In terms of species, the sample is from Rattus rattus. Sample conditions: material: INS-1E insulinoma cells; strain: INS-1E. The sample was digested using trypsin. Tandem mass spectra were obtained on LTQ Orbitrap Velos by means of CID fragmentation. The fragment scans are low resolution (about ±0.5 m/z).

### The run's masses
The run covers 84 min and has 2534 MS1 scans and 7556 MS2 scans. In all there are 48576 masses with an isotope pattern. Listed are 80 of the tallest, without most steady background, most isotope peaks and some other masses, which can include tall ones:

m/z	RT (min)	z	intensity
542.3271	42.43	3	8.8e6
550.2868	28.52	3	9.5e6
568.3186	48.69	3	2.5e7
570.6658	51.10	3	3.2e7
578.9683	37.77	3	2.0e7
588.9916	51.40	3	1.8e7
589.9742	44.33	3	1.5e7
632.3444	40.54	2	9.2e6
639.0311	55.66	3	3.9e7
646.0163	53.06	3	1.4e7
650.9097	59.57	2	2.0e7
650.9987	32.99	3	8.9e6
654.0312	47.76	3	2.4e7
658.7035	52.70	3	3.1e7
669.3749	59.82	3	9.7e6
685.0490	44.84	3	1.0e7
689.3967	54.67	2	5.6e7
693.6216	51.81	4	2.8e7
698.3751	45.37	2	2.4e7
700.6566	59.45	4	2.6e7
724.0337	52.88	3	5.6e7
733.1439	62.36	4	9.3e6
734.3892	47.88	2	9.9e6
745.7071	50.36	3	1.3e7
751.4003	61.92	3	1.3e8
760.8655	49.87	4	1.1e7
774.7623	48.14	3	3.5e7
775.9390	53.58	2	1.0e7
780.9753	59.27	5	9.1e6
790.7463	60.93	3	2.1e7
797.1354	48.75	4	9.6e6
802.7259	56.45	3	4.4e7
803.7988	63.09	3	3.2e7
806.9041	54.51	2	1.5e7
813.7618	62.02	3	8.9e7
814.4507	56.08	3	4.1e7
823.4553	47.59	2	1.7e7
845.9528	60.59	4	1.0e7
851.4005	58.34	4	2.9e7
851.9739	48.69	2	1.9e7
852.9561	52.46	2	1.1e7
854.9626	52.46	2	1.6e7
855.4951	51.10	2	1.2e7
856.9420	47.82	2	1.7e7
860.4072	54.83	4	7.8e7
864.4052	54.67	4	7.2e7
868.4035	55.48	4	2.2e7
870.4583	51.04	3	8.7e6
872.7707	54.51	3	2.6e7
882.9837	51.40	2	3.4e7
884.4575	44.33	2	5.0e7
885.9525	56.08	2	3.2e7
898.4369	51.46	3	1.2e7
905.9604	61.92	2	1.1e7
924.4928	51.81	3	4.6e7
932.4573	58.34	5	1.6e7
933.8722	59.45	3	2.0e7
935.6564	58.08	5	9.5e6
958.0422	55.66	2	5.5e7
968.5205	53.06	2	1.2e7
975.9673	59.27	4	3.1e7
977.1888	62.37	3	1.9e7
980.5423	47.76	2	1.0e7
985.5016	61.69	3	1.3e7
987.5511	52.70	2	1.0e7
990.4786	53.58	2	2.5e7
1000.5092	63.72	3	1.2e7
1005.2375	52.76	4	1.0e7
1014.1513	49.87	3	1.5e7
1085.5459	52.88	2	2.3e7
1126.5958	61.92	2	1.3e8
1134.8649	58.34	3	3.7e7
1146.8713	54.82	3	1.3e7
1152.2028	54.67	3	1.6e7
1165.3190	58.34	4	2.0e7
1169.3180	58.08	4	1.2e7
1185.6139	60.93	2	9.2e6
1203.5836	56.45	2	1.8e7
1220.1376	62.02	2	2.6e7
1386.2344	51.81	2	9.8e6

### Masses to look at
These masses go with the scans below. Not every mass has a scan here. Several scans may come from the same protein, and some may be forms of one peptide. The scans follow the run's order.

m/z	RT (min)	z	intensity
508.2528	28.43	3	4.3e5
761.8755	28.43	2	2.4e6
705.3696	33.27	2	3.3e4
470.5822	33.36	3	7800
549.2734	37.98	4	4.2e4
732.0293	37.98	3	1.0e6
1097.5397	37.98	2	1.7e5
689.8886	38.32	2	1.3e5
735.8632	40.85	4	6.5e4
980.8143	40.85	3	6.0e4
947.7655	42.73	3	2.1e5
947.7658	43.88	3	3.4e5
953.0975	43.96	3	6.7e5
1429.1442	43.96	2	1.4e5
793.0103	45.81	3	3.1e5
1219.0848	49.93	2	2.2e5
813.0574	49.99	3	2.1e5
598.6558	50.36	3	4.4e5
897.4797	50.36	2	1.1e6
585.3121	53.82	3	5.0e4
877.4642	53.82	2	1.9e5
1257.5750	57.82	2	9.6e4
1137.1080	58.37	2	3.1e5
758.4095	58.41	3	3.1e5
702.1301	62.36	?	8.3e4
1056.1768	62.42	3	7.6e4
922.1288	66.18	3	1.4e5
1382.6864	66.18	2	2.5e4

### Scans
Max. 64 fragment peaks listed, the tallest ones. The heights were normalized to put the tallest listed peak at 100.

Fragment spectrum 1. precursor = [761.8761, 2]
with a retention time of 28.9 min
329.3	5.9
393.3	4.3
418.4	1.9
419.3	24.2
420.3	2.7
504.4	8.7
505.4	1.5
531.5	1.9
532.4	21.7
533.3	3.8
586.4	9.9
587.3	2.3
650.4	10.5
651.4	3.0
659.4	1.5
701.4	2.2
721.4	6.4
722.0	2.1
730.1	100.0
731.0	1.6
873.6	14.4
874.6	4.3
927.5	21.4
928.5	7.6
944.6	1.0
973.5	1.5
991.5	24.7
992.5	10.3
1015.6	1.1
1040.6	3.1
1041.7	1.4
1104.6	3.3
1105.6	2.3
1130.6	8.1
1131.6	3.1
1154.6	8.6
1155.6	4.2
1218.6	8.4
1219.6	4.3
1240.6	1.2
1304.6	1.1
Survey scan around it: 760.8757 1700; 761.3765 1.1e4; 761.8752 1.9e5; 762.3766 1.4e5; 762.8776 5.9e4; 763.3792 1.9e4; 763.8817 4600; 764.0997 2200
Best match: (itraq8)-NIPEDAADM(ox)AR
Match confidence: 0.99
Protein: Bifunctional purine biosynthesis protein ATIC (Atic, O35567, Rattus norvegicus)
Matched peaks:
| m/z | ion |
|---|---|
| 393.3 | y(3) |
| 419.3 | b(1) |
| 420.3 | b(1) isotope |
| 504.4 | a(2) |
| 532.4 | b(2) |
| 533.3 | b(2) isotope |
| 650.4 | y(6) |
| 651.4 | y(6) isotope |
| 873.6 | b(5) |
| 874.6 | b(5) isotope |
| 927.5 | b(6)-NH3 |
| 928.5 | b(6)-NH3 isotope |
| 944.6 | b(6) |
| 973.5 | y(9)-H2O |
| 991.5 | y(9) |
| 992.5 | y(9) isotope |
| 1015.6 | b(7) |
| 1104.6 | y(10) |
| 1105.6 | y(10) isotope |
| 1130.6 | b(8) |
| 1131.6 | b(8) isotope |

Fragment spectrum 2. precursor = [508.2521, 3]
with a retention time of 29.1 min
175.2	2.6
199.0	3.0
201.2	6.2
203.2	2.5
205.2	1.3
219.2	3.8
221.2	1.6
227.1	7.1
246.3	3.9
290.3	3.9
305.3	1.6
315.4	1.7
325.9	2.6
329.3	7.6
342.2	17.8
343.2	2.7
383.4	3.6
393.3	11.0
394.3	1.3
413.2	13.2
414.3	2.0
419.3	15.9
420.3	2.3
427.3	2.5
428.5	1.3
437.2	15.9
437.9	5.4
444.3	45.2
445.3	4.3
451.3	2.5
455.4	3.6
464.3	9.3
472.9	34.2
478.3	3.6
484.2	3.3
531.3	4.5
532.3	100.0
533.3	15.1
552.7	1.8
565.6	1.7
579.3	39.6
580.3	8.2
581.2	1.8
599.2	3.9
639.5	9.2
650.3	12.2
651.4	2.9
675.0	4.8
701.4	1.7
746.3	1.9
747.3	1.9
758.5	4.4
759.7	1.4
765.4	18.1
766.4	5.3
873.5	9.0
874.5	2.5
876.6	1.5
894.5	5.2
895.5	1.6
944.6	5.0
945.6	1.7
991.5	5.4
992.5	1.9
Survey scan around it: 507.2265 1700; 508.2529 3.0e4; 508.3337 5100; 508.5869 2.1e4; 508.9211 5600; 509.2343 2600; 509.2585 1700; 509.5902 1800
Same neutral mass as scan 1, at another charge and at about the same time. The peaks in common include that scan's b(1), b(2), b(5), b(6), y(3), y(6) and y(9).
Best match: (itraq8)-NIPEDAADM(ox)AR
Match confidence: 0.99
Protein: Bifunctional purine biosynthesis protein ATIC (Atic, O35567, Rattus norvegicus)
Matched peaks:
| m/z | ion |
|---|---|
| 175.2 | y(1) |
| 246.3 | y(2) |
| 290.3 | y(5)++ |
| 325.9 | y(6)++ |
| 383.4 | y(7)++ |
| 393.3 | y(3) |
| 394.3 | y(3) isotope |
| 419.3 | b(1) |
| 420.3 | b(1) isotope |
| 437.2 | b(5)++ |
| 472.9 | b(6)++ |
| 532.3 | b(2) |
| 533.3 | b(2) isotope |
| 579.3 | y(5) |
| 580.3 | y(5) isotope |
| 639.5 | b(9)++ |
| 650.3 | y(6) |
| 651.4 | y(6) isotope |
| 675.0 | b(10)++ |
| 758.5 | b(4) |
| 759.7 | b(4) isotope |
| 765.4 | y(7) |
| 766.4 | y(7) isotope |
| 873.5 | b(5) |
| 874.5 | b(5) isotope |
| 894.5 | y(8) |
| 895.5 | y(8) isotope |
| 944.6 | b(6) |
| 945.6 | b(6) isotope |
| 991.5 | y(9) |
| 992.5 | y(9) isotope |

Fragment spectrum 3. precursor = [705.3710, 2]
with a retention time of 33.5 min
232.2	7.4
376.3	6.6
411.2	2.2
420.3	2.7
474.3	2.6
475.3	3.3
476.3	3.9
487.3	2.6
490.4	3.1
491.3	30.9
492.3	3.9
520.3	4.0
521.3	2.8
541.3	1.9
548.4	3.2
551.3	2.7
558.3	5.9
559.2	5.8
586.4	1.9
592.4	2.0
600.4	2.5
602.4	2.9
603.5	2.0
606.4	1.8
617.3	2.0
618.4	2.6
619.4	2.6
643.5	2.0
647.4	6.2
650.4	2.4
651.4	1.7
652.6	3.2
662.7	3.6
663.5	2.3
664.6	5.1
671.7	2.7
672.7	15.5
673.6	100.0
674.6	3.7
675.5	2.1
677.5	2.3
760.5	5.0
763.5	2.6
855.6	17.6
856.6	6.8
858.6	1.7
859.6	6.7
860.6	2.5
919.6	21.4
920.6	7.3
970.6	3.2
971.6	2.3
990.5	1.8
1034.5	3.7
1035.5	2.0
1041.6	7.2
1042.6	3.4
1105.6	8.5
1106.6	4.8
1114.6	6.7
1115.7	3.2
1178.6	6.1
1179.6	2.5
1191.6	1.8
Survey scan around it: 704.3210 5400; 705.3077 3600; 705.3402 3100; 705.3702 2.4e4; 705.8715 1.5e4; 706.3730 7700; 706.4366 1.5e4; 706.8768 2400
Best match: (itraq8)-ADGVLVGM(ox)DGR
Match confidence: 0.99
Protein: PDZK1-interacting protein 1 (Pdzk1ip1, Q923S2, Rattus norvegicus)
Matched peaks:
| m/z | ion |
|---|---|
| 232.2 | y(2) |
| 376.3 | b(1) |
| 476.3 | y(4)-H2O |
| 491.3 | b(2) |
| 492.3 | b(2) isotope |
| 520.3 | a(3) |
| 548.4 | b(3) |
| 551.3 | y(5) |
| 619.4 | a(4) |
| 647.4 | b(4) |
| 650.4 | y(6) |
| 760.5 | b(5) |
| 763.5 | y(7) |
| 859.6 | b(6) |
| 860.6 | b(6) isotope |
| 919.6 | y(9) |
| 920.6 | y(9) isotope |
| 1034.5 | y(10) |
| 1035.5 | y(10) isotope |
| 1178.6 | b(9) |
| 1179.6 | b(9) isotope |

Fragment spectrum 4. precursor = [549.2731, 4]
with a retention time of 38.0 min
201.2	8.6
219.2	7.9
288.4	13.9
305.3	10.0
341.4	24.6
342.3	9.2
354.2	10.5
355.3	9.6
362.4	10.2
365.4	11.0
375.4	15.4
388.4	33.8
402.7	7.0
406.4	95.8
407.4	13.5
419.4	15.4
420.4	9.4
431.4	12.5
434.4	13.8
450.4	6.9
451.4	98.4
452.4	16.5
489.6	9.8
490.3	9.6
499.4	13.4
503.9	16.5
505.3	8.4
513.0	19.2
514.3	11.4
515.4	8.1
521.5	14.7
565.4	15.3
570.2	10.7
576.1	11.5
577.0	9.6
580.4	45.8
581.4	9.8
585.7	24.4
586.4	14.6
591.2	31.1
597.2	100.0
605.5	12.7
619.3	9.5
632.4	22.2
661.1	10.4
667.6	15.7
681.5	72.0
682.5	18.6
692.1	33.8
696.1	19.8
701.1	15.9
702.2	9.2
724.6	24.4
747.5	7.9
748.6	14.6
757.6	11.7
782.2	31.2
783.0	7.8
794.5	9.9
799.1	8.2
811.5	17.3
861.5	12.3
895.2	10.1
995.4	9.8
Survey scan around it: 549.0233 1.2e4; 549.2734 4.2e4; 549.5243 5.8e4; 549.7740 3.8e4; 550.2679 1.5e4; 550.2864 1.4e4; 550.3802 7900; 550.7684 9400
Best match: (itraq8)-TPEDGGYSC(cam)EITEK(itraq8)
Match confidence: 0.99
Protein: Microtubule-associated protein 1B (Map1b, P15205, Rattus norvegicus)
Matched peaks:
| m/z | ion |
|---|---|
| 341.4 | y(3)++ |
| 402.7 | b(5)++ |
| 406.4 | b(1) |
| 407.4 | b(1) isotope |
| 434.4 | y(1)-NH3 |
| 451.4 | y(1) |
| 452.4 | y(1) isotope |
| 513.0 | b(7)++ |
| 580.4 | y(2) |
| 581.4 | y(2) isotope |
| 632.4 | b(3) |
| 667.6 | y(8)++ |
| 681.5 | y(3) |
| 682.5 | y(3) isotope |
| 692.1 | b(10)-H2O++ |
| 696.1 | y(9)++ |
| 701.1 | b(10)++ |
| 724.6 | y(10)++ |
| 747.5 | b(4) |
| 757.6 | b(11)++ |
| 782.2 | y(11)++ |
| 794.5 | y(4) |
| 799.1 | b(12)-H2O++ |
| 861.5 | b(6) |
| 895.2 | y(13)++ |

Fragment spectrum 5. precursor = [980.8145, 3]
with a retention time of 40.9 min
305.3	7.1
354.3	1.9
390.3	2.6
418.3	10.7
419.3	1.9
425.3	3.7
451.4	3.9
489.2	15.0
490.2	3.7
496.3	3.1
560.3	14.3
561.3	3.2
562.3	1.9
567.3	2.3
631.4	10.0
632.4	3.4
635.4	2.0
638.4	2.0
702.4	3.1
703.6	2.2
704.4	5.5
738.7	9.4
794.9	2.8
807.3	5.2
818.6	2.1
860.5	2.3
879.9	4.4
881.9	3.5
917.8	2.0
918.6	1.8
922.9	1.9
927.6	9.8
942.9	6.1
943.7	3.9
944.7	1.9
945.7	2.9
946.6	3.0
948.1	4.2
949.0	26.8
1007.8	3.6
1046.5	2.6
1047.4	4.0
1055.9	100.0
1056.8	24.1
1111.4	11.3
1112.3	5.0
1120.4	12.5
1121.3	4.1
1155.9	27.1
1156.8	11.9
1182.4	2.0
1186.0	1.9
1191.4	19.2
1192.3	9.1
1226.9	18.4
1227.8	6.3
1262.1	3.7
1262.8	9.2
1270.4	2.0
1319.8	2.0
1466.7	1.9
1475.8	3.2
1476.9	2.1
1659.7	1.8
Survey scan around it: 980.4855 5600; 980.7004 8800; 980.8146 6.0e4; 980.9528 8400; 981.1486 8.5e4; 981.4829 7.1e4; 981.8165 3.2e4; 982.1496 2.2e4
Best match: (ac)-M(ox)DLAAAAEPGAGSQHPEVRDEVAEK(itraq8)
Match confidence: 0.99
Protein: DNA replication licensing factor MCM6 (Mcm6, B2RYL5, Rattus norvegicus)
Matched peaks:
| m/z | ion |
|---|---|
| 305.3 | b(2) |
| 390.3 | a(3) |
| 418.3 | b(3) |
| 419.3 | b(3) isotope |
| 451.4 | y(1) |
| 489.2 | b(4) |
| 490.2 | b(4) isotope |
| 560.3 | b(5) |
| 561.3 | b(5) isotope |
| 631.4 | b(6) |
| 632.4 | b(6) isotope |
| 702.4 | b(7) |
| 704.4 | y(17)+++ |
| 738.7 | y(10)++ |
| 807.3 | y(11)++ |
| 942.9 | y(14)++ |
| 1055.9 | y(17)++ |
| 1111.4 | y(18)-H2O++ |
| 1120.4 | y(18)++ |
| 1155.9 | y(19)++ |
| 1191.4 | y(20)++ |
| 1226.9 | y(21)++ |
| 1475.8 | y(10) |
| 1476.9 | y(10) isotope |

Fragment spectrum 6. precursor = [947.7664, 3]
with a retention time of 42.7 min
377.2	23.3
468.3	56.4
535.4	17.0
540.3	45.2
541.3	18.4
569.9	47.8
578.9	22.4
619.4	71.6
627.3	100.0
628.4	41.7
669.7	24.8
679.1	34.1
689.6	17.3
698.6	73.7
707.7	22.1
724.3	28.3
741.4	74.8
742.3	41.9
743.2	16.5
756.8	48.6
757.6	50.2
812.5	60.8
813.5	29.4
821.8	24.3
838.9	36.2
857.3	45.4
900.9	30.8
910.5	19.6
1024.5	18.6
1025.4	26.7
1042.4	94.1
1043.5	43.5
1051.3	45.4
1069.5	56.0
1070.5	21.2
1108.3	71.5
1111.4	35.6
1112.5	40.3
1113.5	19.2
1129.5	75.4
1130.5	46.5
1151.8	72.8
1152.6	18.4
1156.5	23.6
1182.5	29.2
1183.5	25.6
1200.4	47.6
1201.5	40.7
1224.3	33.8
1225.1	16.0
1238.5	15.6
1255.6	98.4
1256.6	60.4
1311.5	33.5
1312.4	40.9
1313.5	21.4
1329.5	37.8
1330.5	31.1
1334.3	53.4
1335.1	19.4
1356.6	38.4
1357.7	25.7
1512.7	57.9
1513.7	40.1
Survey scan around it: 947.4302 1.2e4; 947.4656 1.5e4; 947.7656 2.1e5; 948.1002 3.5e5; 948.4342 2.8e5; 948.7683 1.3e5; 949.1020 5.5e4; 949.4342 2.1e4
Best match: (itraq8)-YGSGSGQQSVTGVEASDDANSYW(ox)R
Match confidence: 0.75
Protein: Stromal cell-derived factor 2-like 1 (Sdf2l1, D4A9Y0, Rattus norvegicus), if the peptide is right
Matched peaks:
| m/z | ion |
|---|---|
| 377.2 | y(2) |
| 468.3 | b(1) |
| 535.4 | b(8)++ |
| 540.3 | y(3) |
| 541.3 | y(3) isotope |
| 578.9 | b(9)++ |
| 627.3 | y(4) |
| 628.4 | y(4) isotope |
| 698.6 | b(12)-H2O++ |
| 707.7 | b(12)++ |
| 724.3 | y(5)-NH3 |
| 741.4 | y(5) |
| 742.3 | y(5) isotope |
| 756.8 | b(13)++ |
| 812.5 | y(6) or b(14)-H2O++ |
| 821.8 | b(14)++ |
| 857.3 | b(15)++ |
| 900.9 | b(16)++ |
| 1024.5 | y(8)-H2O |
| 1025.4 | y(8)-NH3 |
| 1042.4 | y(8) |
| 1051.3 | b(19)++ |
| 1069.5 | b(8) |
| 1070.5 | b(8) isotope |
| 1108.3 | b(20)++ |
| 1129.5 | y(9) |
| 1130.5 | y(9) isotope |
| 1151.8 | b(21)++ |
| 1156.5 | b(9) |
| 1182.5 | y(10)-H2O |
| 1200.4 | y(10) |
| 1201.5 | y(10) isotope |
| 1238.5 | b(10)-NH3 |
| 1255.6 | b(10) |
| 1256.6 | b(10) isotope |
| 1329.5 | y(11) |
| 1330.5 | y(11) isotope |
| 1334.3 | b(23)++ |
| 1356.6 | b(11) |
| 1357.7 | b(11) isotope |
| 1512.7 | b(13) |
| 1513.7 | b(13) isotope |

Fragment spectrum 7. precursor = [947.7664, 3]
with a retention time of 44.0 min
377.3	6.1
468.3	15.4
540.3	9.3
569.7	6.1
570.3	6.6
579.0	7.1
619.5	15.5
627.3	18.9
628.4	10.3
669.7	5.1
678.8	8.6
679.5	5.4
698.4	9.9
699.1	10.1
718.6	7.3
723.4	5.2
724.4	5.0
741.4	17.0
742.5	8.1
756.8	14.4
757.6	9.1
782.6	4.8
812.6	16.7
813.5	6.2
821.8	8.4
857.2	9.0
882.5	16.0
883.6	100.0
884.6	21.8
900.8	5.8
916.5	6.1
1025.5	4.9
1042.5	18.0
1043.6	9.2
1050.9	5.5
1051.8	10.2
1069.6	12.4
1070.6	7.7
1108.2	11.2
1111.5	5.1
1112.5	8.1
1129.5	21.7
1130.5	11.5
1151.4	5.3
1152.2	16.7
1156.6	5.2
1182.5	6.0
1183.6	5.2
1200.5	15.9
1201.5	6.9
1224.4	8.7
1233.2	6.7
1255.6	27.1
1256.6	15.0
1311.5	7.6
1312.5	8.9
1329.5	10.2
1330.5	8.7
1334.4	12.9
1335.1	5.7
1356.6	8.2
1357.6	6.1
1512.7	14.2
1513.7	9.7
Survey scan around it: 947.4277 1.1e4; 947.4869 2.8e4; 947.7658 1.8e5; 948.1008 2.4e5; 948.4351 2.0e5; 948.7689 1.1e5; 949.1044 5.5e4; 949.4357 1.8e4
Best match: (itraq8)-YGSGSGQQSVTGVEASDDANSYW(ox)R
Match confidence: 0.75
Protein: Stromal cell-derived factor 2-like 1 (Sdf2l1, D4A9Y0, Rattus norvegicus), if the peptide is right
Matched peaks:
| m/z | ion |
|---|---|
| 377.3 | y(2) |
| 468.3 | b(1) |
| 540.3 | y(3) |
| 627.3 | y(4) |
| 628.4 | y(4) isotope |
| 698.4 | b(12)-H2O++ |
| 723.4 | y(5)-H2O |
| 741.4 | y(5) |
| 742.5 | y(5) isotope |
| 756.8 | b(13)++ |
| 812.6 | b(14)-H2O++ or y(6) |
| 821.8 | b(14)++ |
| 857.2 | b(15)++ |
| 1025.5 | y(8)-NH3 |
| 1042.5 | y(8) |
| 1069.6 | b(8) |
| 1070.6 | b(8) isotope |
| 1108.2 | b(20)++ |
| 1111.5 | y(9)-H2O |
| 1112.5 | y(9)-NH3 |
| 1129.5 | y(9) |
| 1130.5 | y(9) isotope |
| 1156.6 | b(9) |
| 1182.5 | y(10)-H2O |
| 1200.5 | y(10) |
| 1201.5 | y(10) isotope |
| 1233.2 | b(22)++ |
| 1255.6 | b(10) |
| 1256.6 | b(10) isotope |
| 1311.5 | y(11)-H2O |
| 1312.5 | y(11)-NH3 |
| 1329.5 | y(11) |
| 1330.5 | y(11) isotope |
| 1334.4 | b(23)++ |
| 1356.6 | b(11) |
| 1357.6 | b(11) isotope |
| 1512.7 | b(13) |
| 1513.7 | b(13) isotope |

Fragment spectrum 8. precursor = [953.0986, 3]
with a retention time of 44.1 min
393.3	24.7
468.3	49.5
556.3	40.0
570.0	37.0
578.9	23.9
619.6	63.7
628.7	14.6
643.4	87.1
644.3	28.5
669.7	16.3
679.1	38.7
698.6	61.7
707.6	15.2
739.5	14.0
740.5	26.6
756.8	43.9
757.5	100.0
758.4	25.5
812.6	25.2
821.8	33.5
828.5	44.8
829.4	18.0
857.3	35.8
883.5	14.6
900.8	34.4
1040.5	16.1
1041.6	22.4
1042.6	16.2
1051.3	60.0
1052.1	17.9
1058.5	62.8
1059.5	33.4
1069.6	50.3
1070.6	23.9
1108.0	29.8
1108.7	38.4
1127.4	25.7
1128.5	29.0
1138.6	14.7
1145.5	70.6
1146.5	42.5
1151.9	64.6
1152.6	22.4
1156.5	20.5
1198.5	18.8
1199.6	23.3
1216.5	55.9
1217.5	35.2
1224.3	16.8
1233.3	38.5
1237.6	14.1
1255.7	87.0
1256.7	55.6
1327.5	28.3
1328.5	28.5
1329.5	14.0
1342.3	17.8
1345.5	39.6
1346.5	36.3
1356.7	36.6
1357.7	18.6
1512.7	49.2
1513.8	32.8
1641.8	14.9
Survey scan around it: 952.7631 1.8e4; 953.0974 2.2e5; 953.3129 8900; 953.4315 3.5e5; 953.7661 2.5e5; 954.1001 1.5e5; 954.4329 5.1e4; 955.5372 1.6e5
Best match: (itraq8)-YGSGSGQQSVTGVEASDDANSYW(diox)R
Match confidence: 0.90
Protein: Stromal cell-derived factor 2-like 1 (Sdf2l1, D4A9Y0, Rattus norvegicus)
Matched peaks:
| m/z | ion |
|---|---|
| 393.3 | y(2) |
| 468.3 | b(1) |
| 556.3 | y(3) |
| 578.9 | b(9)++ |
| 643.4 | y(4) |
| 644.3 | y(4) isotope |
| 698.6 | b(12)-H2O++ |
| 707.6 | b(12)++ |
| 740.5 | y(5)-NH3 |
| 756.8 | b(13)++ |
| 812.6 | b(14)-H2O++ |
| 821.8 | b(14)++ |
| 828.5 | y(6) |
| 829.4 | y(6) isotope |
| 857.3 | b(15)++ |
| 900.8 | b(16)++ |
| 1040.5 | y(8)-H2O |
| 1041.6 | a(8) |
| 1051.3 | b(19)++ |
| 1058.5 | y(8) |
| 1059.5 | y(8) isotope |
| 1069.6 | b(8) |
| 1070.6 | b(8) isotope |
| 1108.0 | b(20)++ |
| 1127.4 | y(9)-H2O |
| 1128.5 | y(9)-NH3 |
| 1138.6 | b(9)-H2O |
| 1145.5 | y(9) |
| 1146.5 | y(9) isotope |
| 1151.9 | b(21)++ |
| 1156.5 | b(9) |
| 1198.5 | y(10)-H2O |
| 1199.6 | y(10)-NH3 |
| 1216.5 | y(10) |
| 1217.5 | y(10) isotope |
| 1224.3 | b(22)-H2O++ |
| 1233.3 | b(22)++ |
| 1237.6 | b(10)-H2O |
| 1255.7 | b(10) |
| 1256.7 | b(10) isotope |
| 1327.5 | y(11)-H2O |
| 1328.5 | y(11)-NH3 |
| 1329.5 | y(11)-NH3 isotope |
| 1342.3 | b(23)++ |
| 1345.5 | y(11) |
| 1346.5 | y(11) isotope |
| 1356.7 | b(11) |
| 1357.7 | b(11) isotope |
| 1512.7 | b(13) |
| 1513.8 | b(13) isotope |
| 1641.8 | b(14) |

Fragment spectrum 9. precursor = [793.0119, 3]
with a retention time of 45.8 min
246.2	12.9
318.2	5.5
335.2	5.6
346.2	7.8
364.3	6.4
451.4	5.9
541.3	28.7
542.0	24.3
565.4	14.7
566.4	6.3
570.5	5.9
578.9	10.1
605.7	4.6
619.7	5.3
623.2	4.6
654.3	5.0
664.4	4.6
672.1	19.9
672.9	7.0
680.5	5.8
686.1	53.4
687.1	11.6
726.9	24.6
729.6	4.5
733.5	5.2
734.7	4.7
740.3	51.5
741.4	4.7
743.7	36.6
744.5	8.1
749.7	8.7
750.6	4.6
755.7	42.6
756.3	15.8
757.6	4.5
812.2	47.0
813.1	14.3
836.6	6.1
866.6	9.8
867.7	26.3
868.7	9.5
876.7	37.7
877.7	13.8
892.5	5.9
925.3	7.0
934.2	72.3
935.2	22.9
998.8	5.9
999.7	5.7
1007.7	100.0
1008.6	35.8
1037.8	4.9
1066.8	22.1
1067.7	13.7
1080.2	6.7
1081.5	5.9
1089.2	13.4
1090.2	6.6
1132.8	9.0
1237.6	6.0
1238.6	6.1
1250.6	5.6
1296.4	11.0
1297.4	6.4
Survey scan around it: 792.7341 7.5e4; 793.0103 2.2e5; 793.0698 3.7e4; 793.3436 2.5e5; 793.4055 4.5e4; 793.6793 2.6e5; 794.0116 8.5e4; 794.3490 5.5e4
Best match: (ac)-ASYFDEHDC(cam)EPLNPEREAR
Match confidence: 0.99
Protein: E3 ubiquitin-protein ligase RNF181 (Rnf181, Q6AXU4, Rattus norvegicus)
Matched peaks:
| m/z | ion |
|---|---|
| 246.2 | y(2) |
| 346.2 | b(3)-H2O |
| 364.3 | b(3) |
| 541.3 | y(9)++ |
| 672.1 | y(16)+++ |
| 686.1 | y(11)++ |
| 743.7 | y(12)++ |
| 755.7 | y(18)+++ or b(6) |
| 757.6 | y(6) |
| 812.2 | y(13)++ |
| 867.7 | y(14)-H2O++ |
| 876.7 | y(14)++ |
| 892.5 | b(7) |
| 934.2 | y(15)++ |
| 1007.7 | y(16)++ |
| 1066.8 | b(17)++ |
| 1080.2 | y(17)-H2O++ |
| 1081.5 | y(9) |
| 1089.2 | y(17)++ |
| 1132.8 | y(18)++ |
| 1296.4 | b(10) |
| 1297.4 | b(10) isotope |

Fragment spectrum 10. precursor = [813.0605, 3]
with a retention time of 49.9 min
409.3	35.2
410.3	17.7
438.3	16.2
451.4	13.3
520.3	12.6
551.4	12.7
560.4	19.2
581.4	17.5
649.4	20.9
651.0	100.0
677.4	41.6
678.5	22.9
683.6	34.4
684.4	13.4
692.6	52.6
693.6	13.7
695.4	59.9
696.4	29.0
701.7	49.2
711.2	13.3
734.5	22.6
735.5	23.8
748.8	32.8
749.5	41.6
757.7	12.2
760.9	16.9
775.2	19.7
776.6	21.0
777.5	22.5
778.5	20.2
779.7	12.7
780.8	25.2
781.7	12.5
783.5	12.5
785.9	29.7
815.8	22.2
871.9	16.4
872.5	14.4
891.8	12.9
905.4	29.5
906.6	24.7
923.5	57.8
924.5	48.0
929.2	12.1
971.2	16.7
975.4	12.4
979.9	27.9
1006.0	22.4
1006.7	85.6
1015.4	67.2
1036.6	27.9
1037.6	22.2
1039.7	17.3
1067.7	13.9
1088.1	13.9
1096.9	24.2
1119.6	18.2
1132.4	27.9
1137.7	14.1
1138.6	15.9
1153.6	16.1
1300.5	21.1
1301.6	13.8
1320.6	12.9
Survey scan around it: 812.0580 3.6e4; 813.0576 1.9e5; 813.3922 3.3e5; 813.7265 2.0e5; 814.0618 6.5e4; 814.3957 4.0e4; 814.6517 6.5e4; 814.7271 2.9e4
Best match: (itraq8)-SQEQM(ox)DNFTLDINTAYAR
Match confidence: 0.99
Protein: MICOS complex subunit Mic60 (Immt, Q3KR86, Rattus norvegicus)
Matched peaks:
| m/z | ion |
|---|---|
| 409.3 | y(3) |
| 520.3 | b(2) |
| 581.4 | y(5) |
| 649.4 | b(3) |
| 651.0 | b(8)++ |
| 677.4 | y(6)-H2O |
| 678.5 | y(6)-H2O isotope |
| 692.6 | b(9)-H2O++ |
| 695.4 | y(6) |
| 696.4 | y(6) isotope |
| 701.7 | b(9)++ |
| 777.5 | b(4) |
| 871.9 | b(12)++ |
| 923.5 | y(8) |
| 929.2 | b(13)++ |
| 1006.0 | b(15)-H2O++ |
| 1015.4 | b(15)++ |
| 1036.6 | y(9) |
| 1037.6 | y(9) isotope |
| 1039.7 | b(6) |
| 1096.9 | b(16)++ |
| 1119.6 | y(10)-H2O |
| 1132.4 | b(17)++ |
| 1137.7 | y(10) |
| 1153.6 | b(7) |

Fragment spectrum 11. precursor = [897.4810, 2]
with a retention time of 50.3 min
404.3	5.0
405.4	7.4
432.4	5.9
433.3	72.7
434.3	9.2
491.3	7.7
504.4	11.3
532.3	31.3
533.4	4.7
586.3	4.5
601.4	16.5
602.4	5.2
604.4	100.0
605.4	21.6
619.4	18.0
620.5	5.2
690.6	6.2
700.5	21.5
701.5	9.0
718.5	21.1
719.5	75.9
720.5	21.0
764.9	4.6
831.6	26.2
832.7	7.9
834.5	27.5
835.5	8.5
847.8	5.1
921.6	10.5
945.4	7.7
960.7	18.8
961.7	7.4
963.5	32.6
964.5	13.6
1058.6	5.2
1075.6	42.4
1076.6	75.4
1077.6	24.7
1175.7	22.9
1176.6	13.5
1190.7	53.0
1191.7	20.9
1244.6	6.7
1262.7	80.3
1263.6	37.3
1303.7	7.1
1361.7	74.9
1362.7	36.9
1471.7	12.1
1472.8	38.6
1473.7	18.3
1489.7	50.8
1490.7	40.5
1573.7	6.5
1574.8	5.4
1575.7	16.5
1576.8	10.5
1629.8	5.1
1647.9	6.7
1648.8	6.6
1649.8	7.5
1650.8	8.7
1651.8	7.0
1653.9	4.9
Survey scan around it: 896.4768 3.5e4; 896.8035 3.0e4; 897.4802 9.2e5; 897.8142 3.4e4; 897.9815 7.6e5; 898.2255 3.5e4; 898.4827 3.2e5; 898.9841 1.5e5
Best match: (itraq8)-QVSVLEDDLSQTR
Match confidence: 0.99
Protein: Nuclear distribution protein nudE-like 1 (Ndel1, Q78PB6, Rattus norvegicus)
Matched peaks:
| m/z | ion |
|---|---|
| 404.3 | y(3) |
| 405.4 | a(1) |
| 433.3 | b(1) |
| 434.3 | b(1) isotope |
| 491.3 | y(4) |
| 504.4 | a(2) |
| 532.3 | b(2) |
| 533.4 | b(2) isotope |
| 586.3 | y(5)-H2O |
| 601.4 | b(3)-H2O |
| 604.4 | y(5) |
| 605.4 | y(5) isotope |
| 619.4 | b(3) |
| 620.5 | b(3) isotope |
| 690.6 | a(4) |
| 700.5 | b(4)-H2O |
| 718.5 | b(4) |
| 719.5 | y(6) |
| 720.5 | y(6) isotope |
| 831.6 | b(5) |
| 832.7 | b(5) isotope |
| 834.5 | y(7) |
| 835.5 | y(7) isotope |
| 945.4 | y(8)-H2O |
| 960.7 | b(6) |
| 961.7 | b(6) isotope |
| 963.5 | y(8) |
| 964.5 | y(8) isotope |
| 1075.6 | b(7) |
| 1076.6 | y(9) |
| 1077.6 | y(9) isotope |
| 1175.7 | y(10) |
| 1176.6 | y(10) isotope |
| 1190.7 | b(8) |
| 1191.7 | b(8) isotope |
| 1244.6 | y(11)-H2O |
| 1262.7 | y(11) |
| 1263.6 | y(11) isotope |
| 1303.7 | b(9) |
| 1361.7 | y(12) |
| 1362.7 | y(12) isotope |

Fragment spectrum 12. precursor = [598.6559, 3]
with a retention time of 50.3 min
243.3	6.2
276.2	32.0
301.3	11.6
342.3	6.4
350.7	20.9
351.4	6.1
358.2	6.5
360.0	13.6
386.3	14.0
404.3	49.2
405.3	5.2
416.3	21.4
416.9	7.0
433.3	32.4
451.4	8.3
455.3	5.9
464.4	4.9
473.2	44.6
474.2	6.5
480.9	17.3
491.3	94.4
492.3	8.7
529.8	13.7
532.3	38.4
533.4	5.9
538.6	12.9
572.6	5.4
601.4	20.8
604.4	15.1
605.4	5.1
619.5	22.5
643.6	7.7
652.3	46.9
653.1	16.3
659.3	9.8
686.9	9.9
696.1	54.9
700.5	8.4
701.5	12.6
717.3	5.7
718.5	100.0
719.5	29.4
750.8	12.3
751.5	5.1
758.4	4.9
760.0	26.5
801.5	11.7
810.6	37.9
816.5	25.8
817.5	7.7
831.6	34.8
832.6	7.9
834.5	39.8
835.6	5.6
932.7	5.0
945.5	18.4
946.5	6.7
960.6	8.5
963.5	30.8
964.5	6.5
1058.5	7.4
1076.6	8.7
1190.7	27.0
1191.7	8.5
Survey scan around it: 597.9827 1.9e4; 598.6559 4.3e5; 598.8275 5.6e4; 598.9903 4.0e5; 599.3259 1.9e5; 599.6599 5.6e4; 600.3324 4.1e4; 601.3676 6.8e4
The same neutral mass as scan 11, at another charge and at about the same time. The peaks in common include that scan's b(6), b(8), y(3), y(4), y(5), y(7), y(8) and y(9).
Best match: (itraq8)-QVSVLEDDLSQTR
Match confidence: 0.99
Protein: Nuclear distribution protein nudE-like 1 (Ndel1, Q78PB6, Rattus norvegicus)
Matched peaks:
| m/z | ion |
|---|---|
| 276.2 | y(2) |
| 360.0 | b(4)++ or y(6)++ |
| 386.3 | y(3)-H2O |
| 404.3 | y(3) |
| 416.3 | b(5)++ |
| 433.3 | b(1) |
| 473.2 | y(4)-H2O or y(8)-H2O++ |
| 480.9 | b(6)++ |
| 491.3 | y(4) |
| 492.3 | y(4) isotope |
| 532.3 | b(2) |
| 533.4 | b(2) isotope |
| 538.6 | b(7)++ or y(9)++ |
| 601.4 | b(3)-H2O |
| 604.4 | y(5) |
| 605.4 | y(5) isotope |
| 619.5 | b(3) |
| 643.6 | b(9)-H2O++ |
| 652.3 | b(9)++ |
| 686.9 | b(10)-H2O++ |
| 696.1 | b(10)++ |
| 700.5 | b(4)-H2O |
| 701.5 | b(4)-NH3 |
| 718.5 | b(4) |
| 750.8 | b(11)-H2O++ |
| 760.0 | b(11)++ |
| 801.5 | b(12)-H2O++ |
| 810.6 | b(12)++ |
| 816.5 | y(7)-H2O |
| 817.5 | y(7)-H2O isotope |
| 831.6 | b(5) |
| 832.6 | b(5) isotope |
| 834.5 | y(7) |
| 835.6 | y(7) isotope |
| 945.5 | y(8)-H2O |
| 960.6 | b(6) |
| 963.5 | y(8) |
| 964.5 | y(8) isotope |
| 1076.6 | y(9) |
| 1190.7 | b(8) |
| 1191.7 | b(8) isotope |

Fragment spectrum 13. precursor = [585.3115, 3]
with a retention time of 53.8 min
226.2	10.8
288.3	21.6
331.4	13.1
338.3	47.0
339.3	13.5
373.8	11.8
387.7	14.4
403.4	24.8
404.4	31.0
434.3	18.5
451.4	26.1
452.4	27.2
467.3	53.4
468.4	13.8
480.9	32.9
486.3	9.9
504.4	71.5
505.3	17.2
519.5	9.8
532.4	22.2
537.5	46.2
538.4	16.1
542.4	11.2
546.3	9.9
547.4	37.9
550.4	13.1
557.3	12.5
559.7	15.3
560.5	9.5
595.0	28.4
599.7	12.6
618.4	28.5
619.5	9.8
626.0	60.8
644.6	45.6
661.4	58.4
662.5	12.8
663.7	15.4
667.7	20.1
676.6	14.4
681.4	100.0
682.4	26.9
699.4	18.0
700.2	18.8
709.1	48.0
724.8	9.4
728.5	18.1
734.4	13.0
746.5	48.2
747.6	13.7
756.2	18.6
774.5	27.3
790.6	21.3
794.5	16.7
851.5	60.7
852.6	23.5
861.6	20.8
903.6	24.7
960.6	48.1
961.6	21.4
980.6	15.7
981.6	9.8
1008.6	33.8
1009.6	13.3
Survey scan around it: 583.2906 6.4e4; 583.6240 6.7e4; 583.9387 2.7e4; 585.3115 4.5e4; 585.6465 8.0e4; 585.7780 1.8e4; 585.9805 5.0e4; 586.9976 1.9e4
Best match: (itraq8)-VQELEGLDVEYR
Match confidence: 0.99
Protein: CAP-GLY domain containing linker protein 2 (Clip2, G3V949, Rattus norvegicus)
Matched peaks:
| m/z | ion |
|---|---|
| 338.3 | y(2) |
| 404.4 | b(1) |
| 467.3 | y(3) |
| 468.4 | y(3) isotope |
| 480.9 | b(6)++ |
| 504.4 | a(2) |
| 532.4 | b(2) |
| 537.5 | b(7)++ |
| 547.4 | y(9)++ |
| 595.0 | b(8)++ |
| 644.6 | b(9)++ |
| 661.4 | b(3) |
| 662.5 | b(3) isotope |
| 681.4 | y(5) |
| 682.4 | y(5) isotope |
| 709.1 | b(10)++ |
| 774.5 | b(4) |
| 790.6 | b(11)++ |
| 794.5 | y(6) |
| 851.5 | y(7) |
| 852.6 | y(7) isotope |
| 903.6 | b(5) |
| 960.6 | b(6) |
| 961.6 | b(6) isotope |
| 980.6 | y(8) |
| 981.6 | y(8) isotope |

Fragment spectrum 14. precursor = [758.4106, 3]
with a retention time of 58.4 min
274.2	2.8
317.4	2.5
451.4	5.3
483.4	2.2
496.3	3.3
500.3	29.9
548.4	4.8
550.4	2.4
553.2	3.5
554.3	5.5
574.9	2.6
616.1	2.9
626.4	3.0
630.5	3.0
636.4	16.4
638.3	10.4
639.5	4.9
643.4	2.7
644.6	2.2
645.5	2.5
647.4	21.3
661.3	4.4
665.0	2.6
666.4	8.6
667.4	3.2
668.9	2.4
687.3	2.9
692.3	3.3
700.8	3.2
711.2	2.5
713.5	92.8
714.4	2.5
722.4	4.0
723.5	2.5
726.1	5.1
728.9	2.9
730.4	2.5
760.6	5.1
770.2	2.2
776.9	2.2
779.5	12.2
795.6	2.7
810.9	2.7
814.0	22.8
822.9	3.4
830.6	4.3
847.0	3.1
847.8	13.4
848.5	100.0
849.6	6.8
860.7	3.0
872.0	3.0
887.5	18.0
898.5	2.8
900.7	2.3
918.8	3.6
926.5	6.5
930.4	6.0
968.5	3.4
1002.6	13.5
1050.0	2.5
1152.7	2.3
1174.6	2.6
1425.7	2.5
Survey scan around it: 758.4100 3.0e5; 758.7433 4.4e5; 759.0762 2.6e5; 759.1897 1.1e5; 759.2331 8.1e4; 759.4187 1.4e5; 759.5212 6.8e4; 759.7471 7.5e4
Best match: (itraq8)-TLDDVPGPPM(ox)GILFPEVR
Match confidence: 0.99
Protein: Sidekick cell adhesion molecule 2 (Sdk2, A0A0G2K999, Rattus norvegicus)
Matched peaks:
| m/z | ion |
|---|---|
| 274.2 | y(2) |
| 500.3 | y(4) |
| 636.4 | y(11)++ |
| 647.4 | y(5) |
| 665.0 | y(12)++ |
| 713.5 | y(13)++ |
| 760.6 | y(6) |
| 814.0 | b(13)++ |
| 830.6 | b(5)-H2O |
| 848.5 | b(5) |
| 849.6 | b(5) isotope |
| 887.5 | b(14)++ |
| 1002.6 | b(7) |
| 1174.6 | y(10) |

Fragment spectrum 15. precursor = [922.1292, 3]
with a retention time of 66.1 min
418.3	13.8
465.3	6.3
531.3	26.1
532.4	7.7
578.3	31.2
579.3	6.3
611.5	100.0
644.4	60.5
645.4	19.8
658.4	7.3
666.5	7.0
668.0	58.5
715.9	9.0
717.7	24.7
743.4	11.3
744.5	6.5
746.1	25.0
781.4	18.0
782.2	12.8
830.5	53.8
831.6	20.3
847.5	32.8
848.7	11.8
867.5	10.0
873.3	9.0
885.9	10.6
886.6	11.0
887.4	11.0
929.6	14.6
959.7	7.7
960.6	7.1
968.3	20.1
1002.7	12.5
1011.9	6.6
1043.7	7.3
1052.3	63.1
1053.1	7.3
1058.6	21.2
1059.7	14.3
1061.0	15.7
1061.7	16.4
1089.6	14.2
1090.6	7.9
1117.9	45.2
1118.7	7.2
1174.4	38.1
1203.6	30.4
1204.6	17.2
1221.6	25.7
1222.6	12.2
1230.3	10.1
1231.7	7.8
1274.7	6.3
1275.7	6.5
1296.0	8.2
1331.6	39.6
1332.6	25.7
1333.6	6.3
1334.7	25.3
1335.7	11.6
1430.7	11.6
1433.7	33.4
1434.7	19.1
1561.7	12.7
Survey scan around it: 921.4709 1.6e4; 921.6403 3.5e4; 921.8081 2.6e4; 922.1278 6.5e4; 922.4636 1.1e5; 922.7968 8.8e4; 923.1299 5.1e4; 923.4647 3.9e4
Best match: (itraq8)-C(cam)LPGDPNYLVGANC(cam)VSVLIDHF
Match confidence: 0.99
Protein: Tight junction protein ZO-1 (Tjp1, A0A0G2K2P5, Rattus norvegicus)
Matched peaks:
| m/z | ion |
|---|---|
| 418.3 | y(3) |
| 531.3 | y(4) |
| 532.4 | y(4) isotope |
| 578.3 | b(2) |
| 579.3 | b(2) isotope |
| 611.5 | b(8)++ |
| 644.4 | y(5) |
| 645.4 | y(5) isotope |
| 666.5 | y(12)++ |
| 668.0 | b(9)++ |
| 715.9 | y(13)++ |
| 743.4 | y(6) |
| 744.5 | y(6) isotope |
| 746.1 | b(11)++ |
| 781.4 | b(12)++ |
| 830.5 | y(7) |
| 831.6 | y(7) isotope |
| 847.5 | b(5) |
| 848.7 | b(5) isotope |
| 929.6 | y(8) |
| 968.3 | b(15)++ |
| 1002.7 | b(16)-H2O++ |
| 1052.3 | b(17)-H2O++ |
| 1058.6 | b(7) |
| 1059.7 | b(7) isotope |
| 1061.0 | b(17)++ |
| 1089.6 | y(9) |
| 1090.6 | y(9) isotope |
| 1117.9 | b(18)++ |
| 1174.4 | b(19)++ |
| 1203.6 | y(10) |
| 1221.6 | b(8) |
| 1222.6 | b(8) isotope |
| 1231.7 | b(20)++ |
| 1274.7 | y(11) |
| 1331.6 | y(12) |
| 1332.6 | y(12) isotope |
| 1334.7 | b(9) |
| 1335.7 | b(9) isotope |
| 1430.7 | y(13) |
| 1433.7 | b(10) |
| 1434.7 | b(10) isotope |

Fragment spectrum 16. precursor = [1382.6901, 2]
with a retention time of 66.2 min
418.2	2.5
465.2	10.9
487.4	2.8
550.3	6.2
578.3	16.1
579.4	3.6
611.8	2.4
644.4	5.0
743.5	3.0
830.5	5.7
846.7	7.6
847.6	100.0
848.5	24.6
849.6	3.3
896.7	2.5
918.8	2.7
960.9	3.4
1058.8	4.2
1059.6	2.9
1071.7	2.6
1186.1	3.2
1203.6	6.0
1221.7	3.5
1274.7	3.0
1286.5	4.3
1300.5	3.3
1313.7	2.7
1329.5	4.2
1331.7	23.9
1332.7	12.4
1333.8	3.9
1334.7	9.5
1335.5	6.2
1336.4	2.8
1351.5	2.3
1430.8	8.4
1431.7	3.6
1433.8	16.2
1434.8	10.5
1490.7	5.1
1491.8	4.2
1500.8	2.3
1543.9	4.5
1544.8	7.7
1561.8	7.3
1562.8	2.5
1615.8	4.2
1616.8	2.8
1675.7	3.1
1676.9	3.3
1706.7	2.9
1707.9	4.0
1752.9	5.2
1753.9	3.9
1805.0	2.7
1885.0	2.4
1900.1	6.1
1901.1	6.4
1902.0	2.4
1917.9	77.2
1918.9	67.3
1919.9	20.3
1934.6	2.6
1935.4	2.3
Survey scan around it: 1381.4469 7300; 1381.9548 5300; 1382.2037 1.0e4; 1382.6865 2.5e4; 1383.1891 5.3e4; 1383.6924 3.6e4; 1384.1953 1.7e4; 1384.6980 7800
The same neutral mass as scan 15, in a different charge state and at about the same time. Shared peaks include scan 15's b(10), y(3), y(5), y(6), y(7), y(11), y(12) and y(13).
Best match: (itraq8)-C(cam)LPGDPNYLVGANC(cam)VSVLIDHF
Match confidence: 0.99
Protein: Tight junction protein ZO-1 (Tjp1, A0A0G2K2P5, Rattus norvegicus)
Matched peaks:
| m/z | ion |
|---|---|
| 418.2 | y(3) |
| 465.2 | b(1) |
| 550.3 | a(2) |
| 578.3 | b(2) |
| 579.4 | b(2) isotope |
| 644.4 | y(5) |
| 743.5 | y(6) |
| 830.5 | y(7) |
| 847.6 | b(5) |
| 848.5 | b(5) isotope |
| 1221.7 | b(8) |
| 1274.7 | y(11) |
| 1313.7 | y(12)-H2O |
| 1331.7 | y(12) |
| 1332.7 | y(12) isotope |
| 1334.7 | b(9) |
| 1335.5 | b(9) isotope |
| 1430.8 | y(13) |
| 1431.7 | y(13) isotope |
| 1433.8 | b(10) |
| 1434.8 | b(10) isotope |
| 1490.7 | b(11) |
| 1491.8 | b(11) isotope |
| 1544.8 | b(12)-NH3 |
| 1561.8 | b(12) |
| 1562.8 | b(12) isotope |
| 1675.7 | b(13) |
| 1676.9 | b(13) isotope |
| 1900.1 | y(17)-H2O |
| 1901.1 | y(17)-H2O isotope |
| 1917.9 | y(17) |
| 1918.9 | y(17) isotope |

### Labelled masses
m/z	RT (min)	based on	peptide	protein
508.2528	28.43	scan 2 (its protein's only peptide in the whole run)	(itraq8)-NIPEDAADM(ox)AR	Atic (rests on one peptide)
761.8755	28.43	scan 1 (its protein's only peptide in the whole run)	(itraq8)-NIPEDAADM(ox)AR	Atic (rests on one peptide)
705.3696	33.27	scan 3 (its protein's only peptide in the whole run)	(itraq8)-ADGVLVGM(ox)DGR	Pdzk1ip1 (rests on one peptide)
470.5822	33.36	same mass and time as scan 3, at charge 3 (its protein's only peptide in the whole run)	(itraq8)-ADGVLVGM(ox)DGR	Pdzk1ip1 (rests on one peptide)
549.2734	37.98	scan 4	(itraq8)-TPEDGGYSC(cam)EITEK(itraq8)	Map1b
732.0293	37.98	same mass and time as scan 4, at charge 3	(itraq8)-TPEDGGYSC(cam)EITEK(itraq8)	Map1b
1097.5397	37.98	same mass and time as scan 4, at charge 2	(itraq8)-TPEDGGYSC(cam)EITEK(itraq8)	Map1b
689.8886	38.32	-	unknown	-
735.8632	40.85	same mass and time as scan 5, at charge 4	(ac)-M(ox)DLAAAAEPGAGSQHPEVRDEVAEK(itraq8)	Mcm6
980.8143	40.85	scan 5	(ac)-M(ox)DLAAAAEPGAGSQHPEVRDEVAEK(itraq8)	Mcm6
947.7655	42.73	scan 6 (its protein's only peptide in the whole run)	(itraq8)-YGSGSGQQSVTGVEASDDANSYW(ox)R (uncertain)	Sdf2l1, if the peptide is right (rests on one peptide)
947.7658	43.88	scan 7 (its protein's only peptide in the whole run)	(itraq8)-YGSGSGQQSVTGVEASDDANSYW(ox)R (uncertain)	Sdf2l1, if the peptide is right (rests on one peptide)
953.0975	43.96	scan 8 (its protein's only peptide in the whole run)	(itraq8)-YGSGSGQQSVTGVEASDDANSYW(diox)R	Sdf2l1 (rests on one peptide)
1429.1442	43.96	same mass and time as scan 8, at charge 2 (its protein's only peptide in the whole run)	(itraq8)-YGSGSGQQSVTGVEASDDANSYW(diox)R	Sdf2l1 (rests on one peptide)
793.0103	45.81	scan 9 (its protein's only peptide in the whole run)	(ac)-ASYFDEHDC(cam)EPLNPEREAR	Rnf181 (rests on one peptide)
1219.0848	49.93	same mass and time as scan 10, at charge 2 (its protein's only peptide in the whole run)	(itraq8)-SQEQM(ox)DNFTLDINTAYAR	Immt (rests on one peptide)
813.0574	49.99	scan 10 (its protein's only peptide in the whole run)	(itraq8)-SQEQM(ox)DNFTLDINTAYAR	Immt (rests on one peptide)
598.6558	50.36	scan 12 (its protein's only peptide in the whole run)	(itraq8)-QVSVLEDDLSQTR	Ndel1 (rests on one peptide)
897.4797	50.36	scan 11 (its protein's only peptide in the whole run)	(itraq8)-QVSVLEDDLSQTR	Ndel1 (rests on one peptide)
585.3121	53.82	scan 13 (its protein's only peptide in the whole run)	(itraq8)-VQELEGLDVEYR	Clip2 (rests on one peptide)
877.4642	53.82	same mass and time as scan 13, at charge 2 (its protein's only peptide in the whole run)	(itraq8)-VQELEGLDVEYR	Clip2 (rests on one peptide)
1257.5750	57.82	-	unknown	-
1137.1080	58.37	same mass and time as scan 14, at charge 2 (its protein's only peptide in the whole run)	(itraq8)-TLDDVPGPPM(ox)GILFPEVR	Sdk2 (rests on one peptide)
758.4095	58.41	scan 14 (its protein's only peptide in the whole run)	(itraq8)-TLDDVPGPPM(ox)GILFPEVR	Sdk2 (rests on one peptide)
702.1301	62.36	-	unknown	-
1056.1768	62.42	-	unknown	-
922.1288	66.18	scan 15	(itraq8)-C(cam)LPGDPNYLVGANC(cam)VSVLIDHF	Tjp1
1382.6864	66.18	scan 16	(itraq8)-C(cam)LPGDPNYLVGANC(cam)VSVLIDHF	Tjp1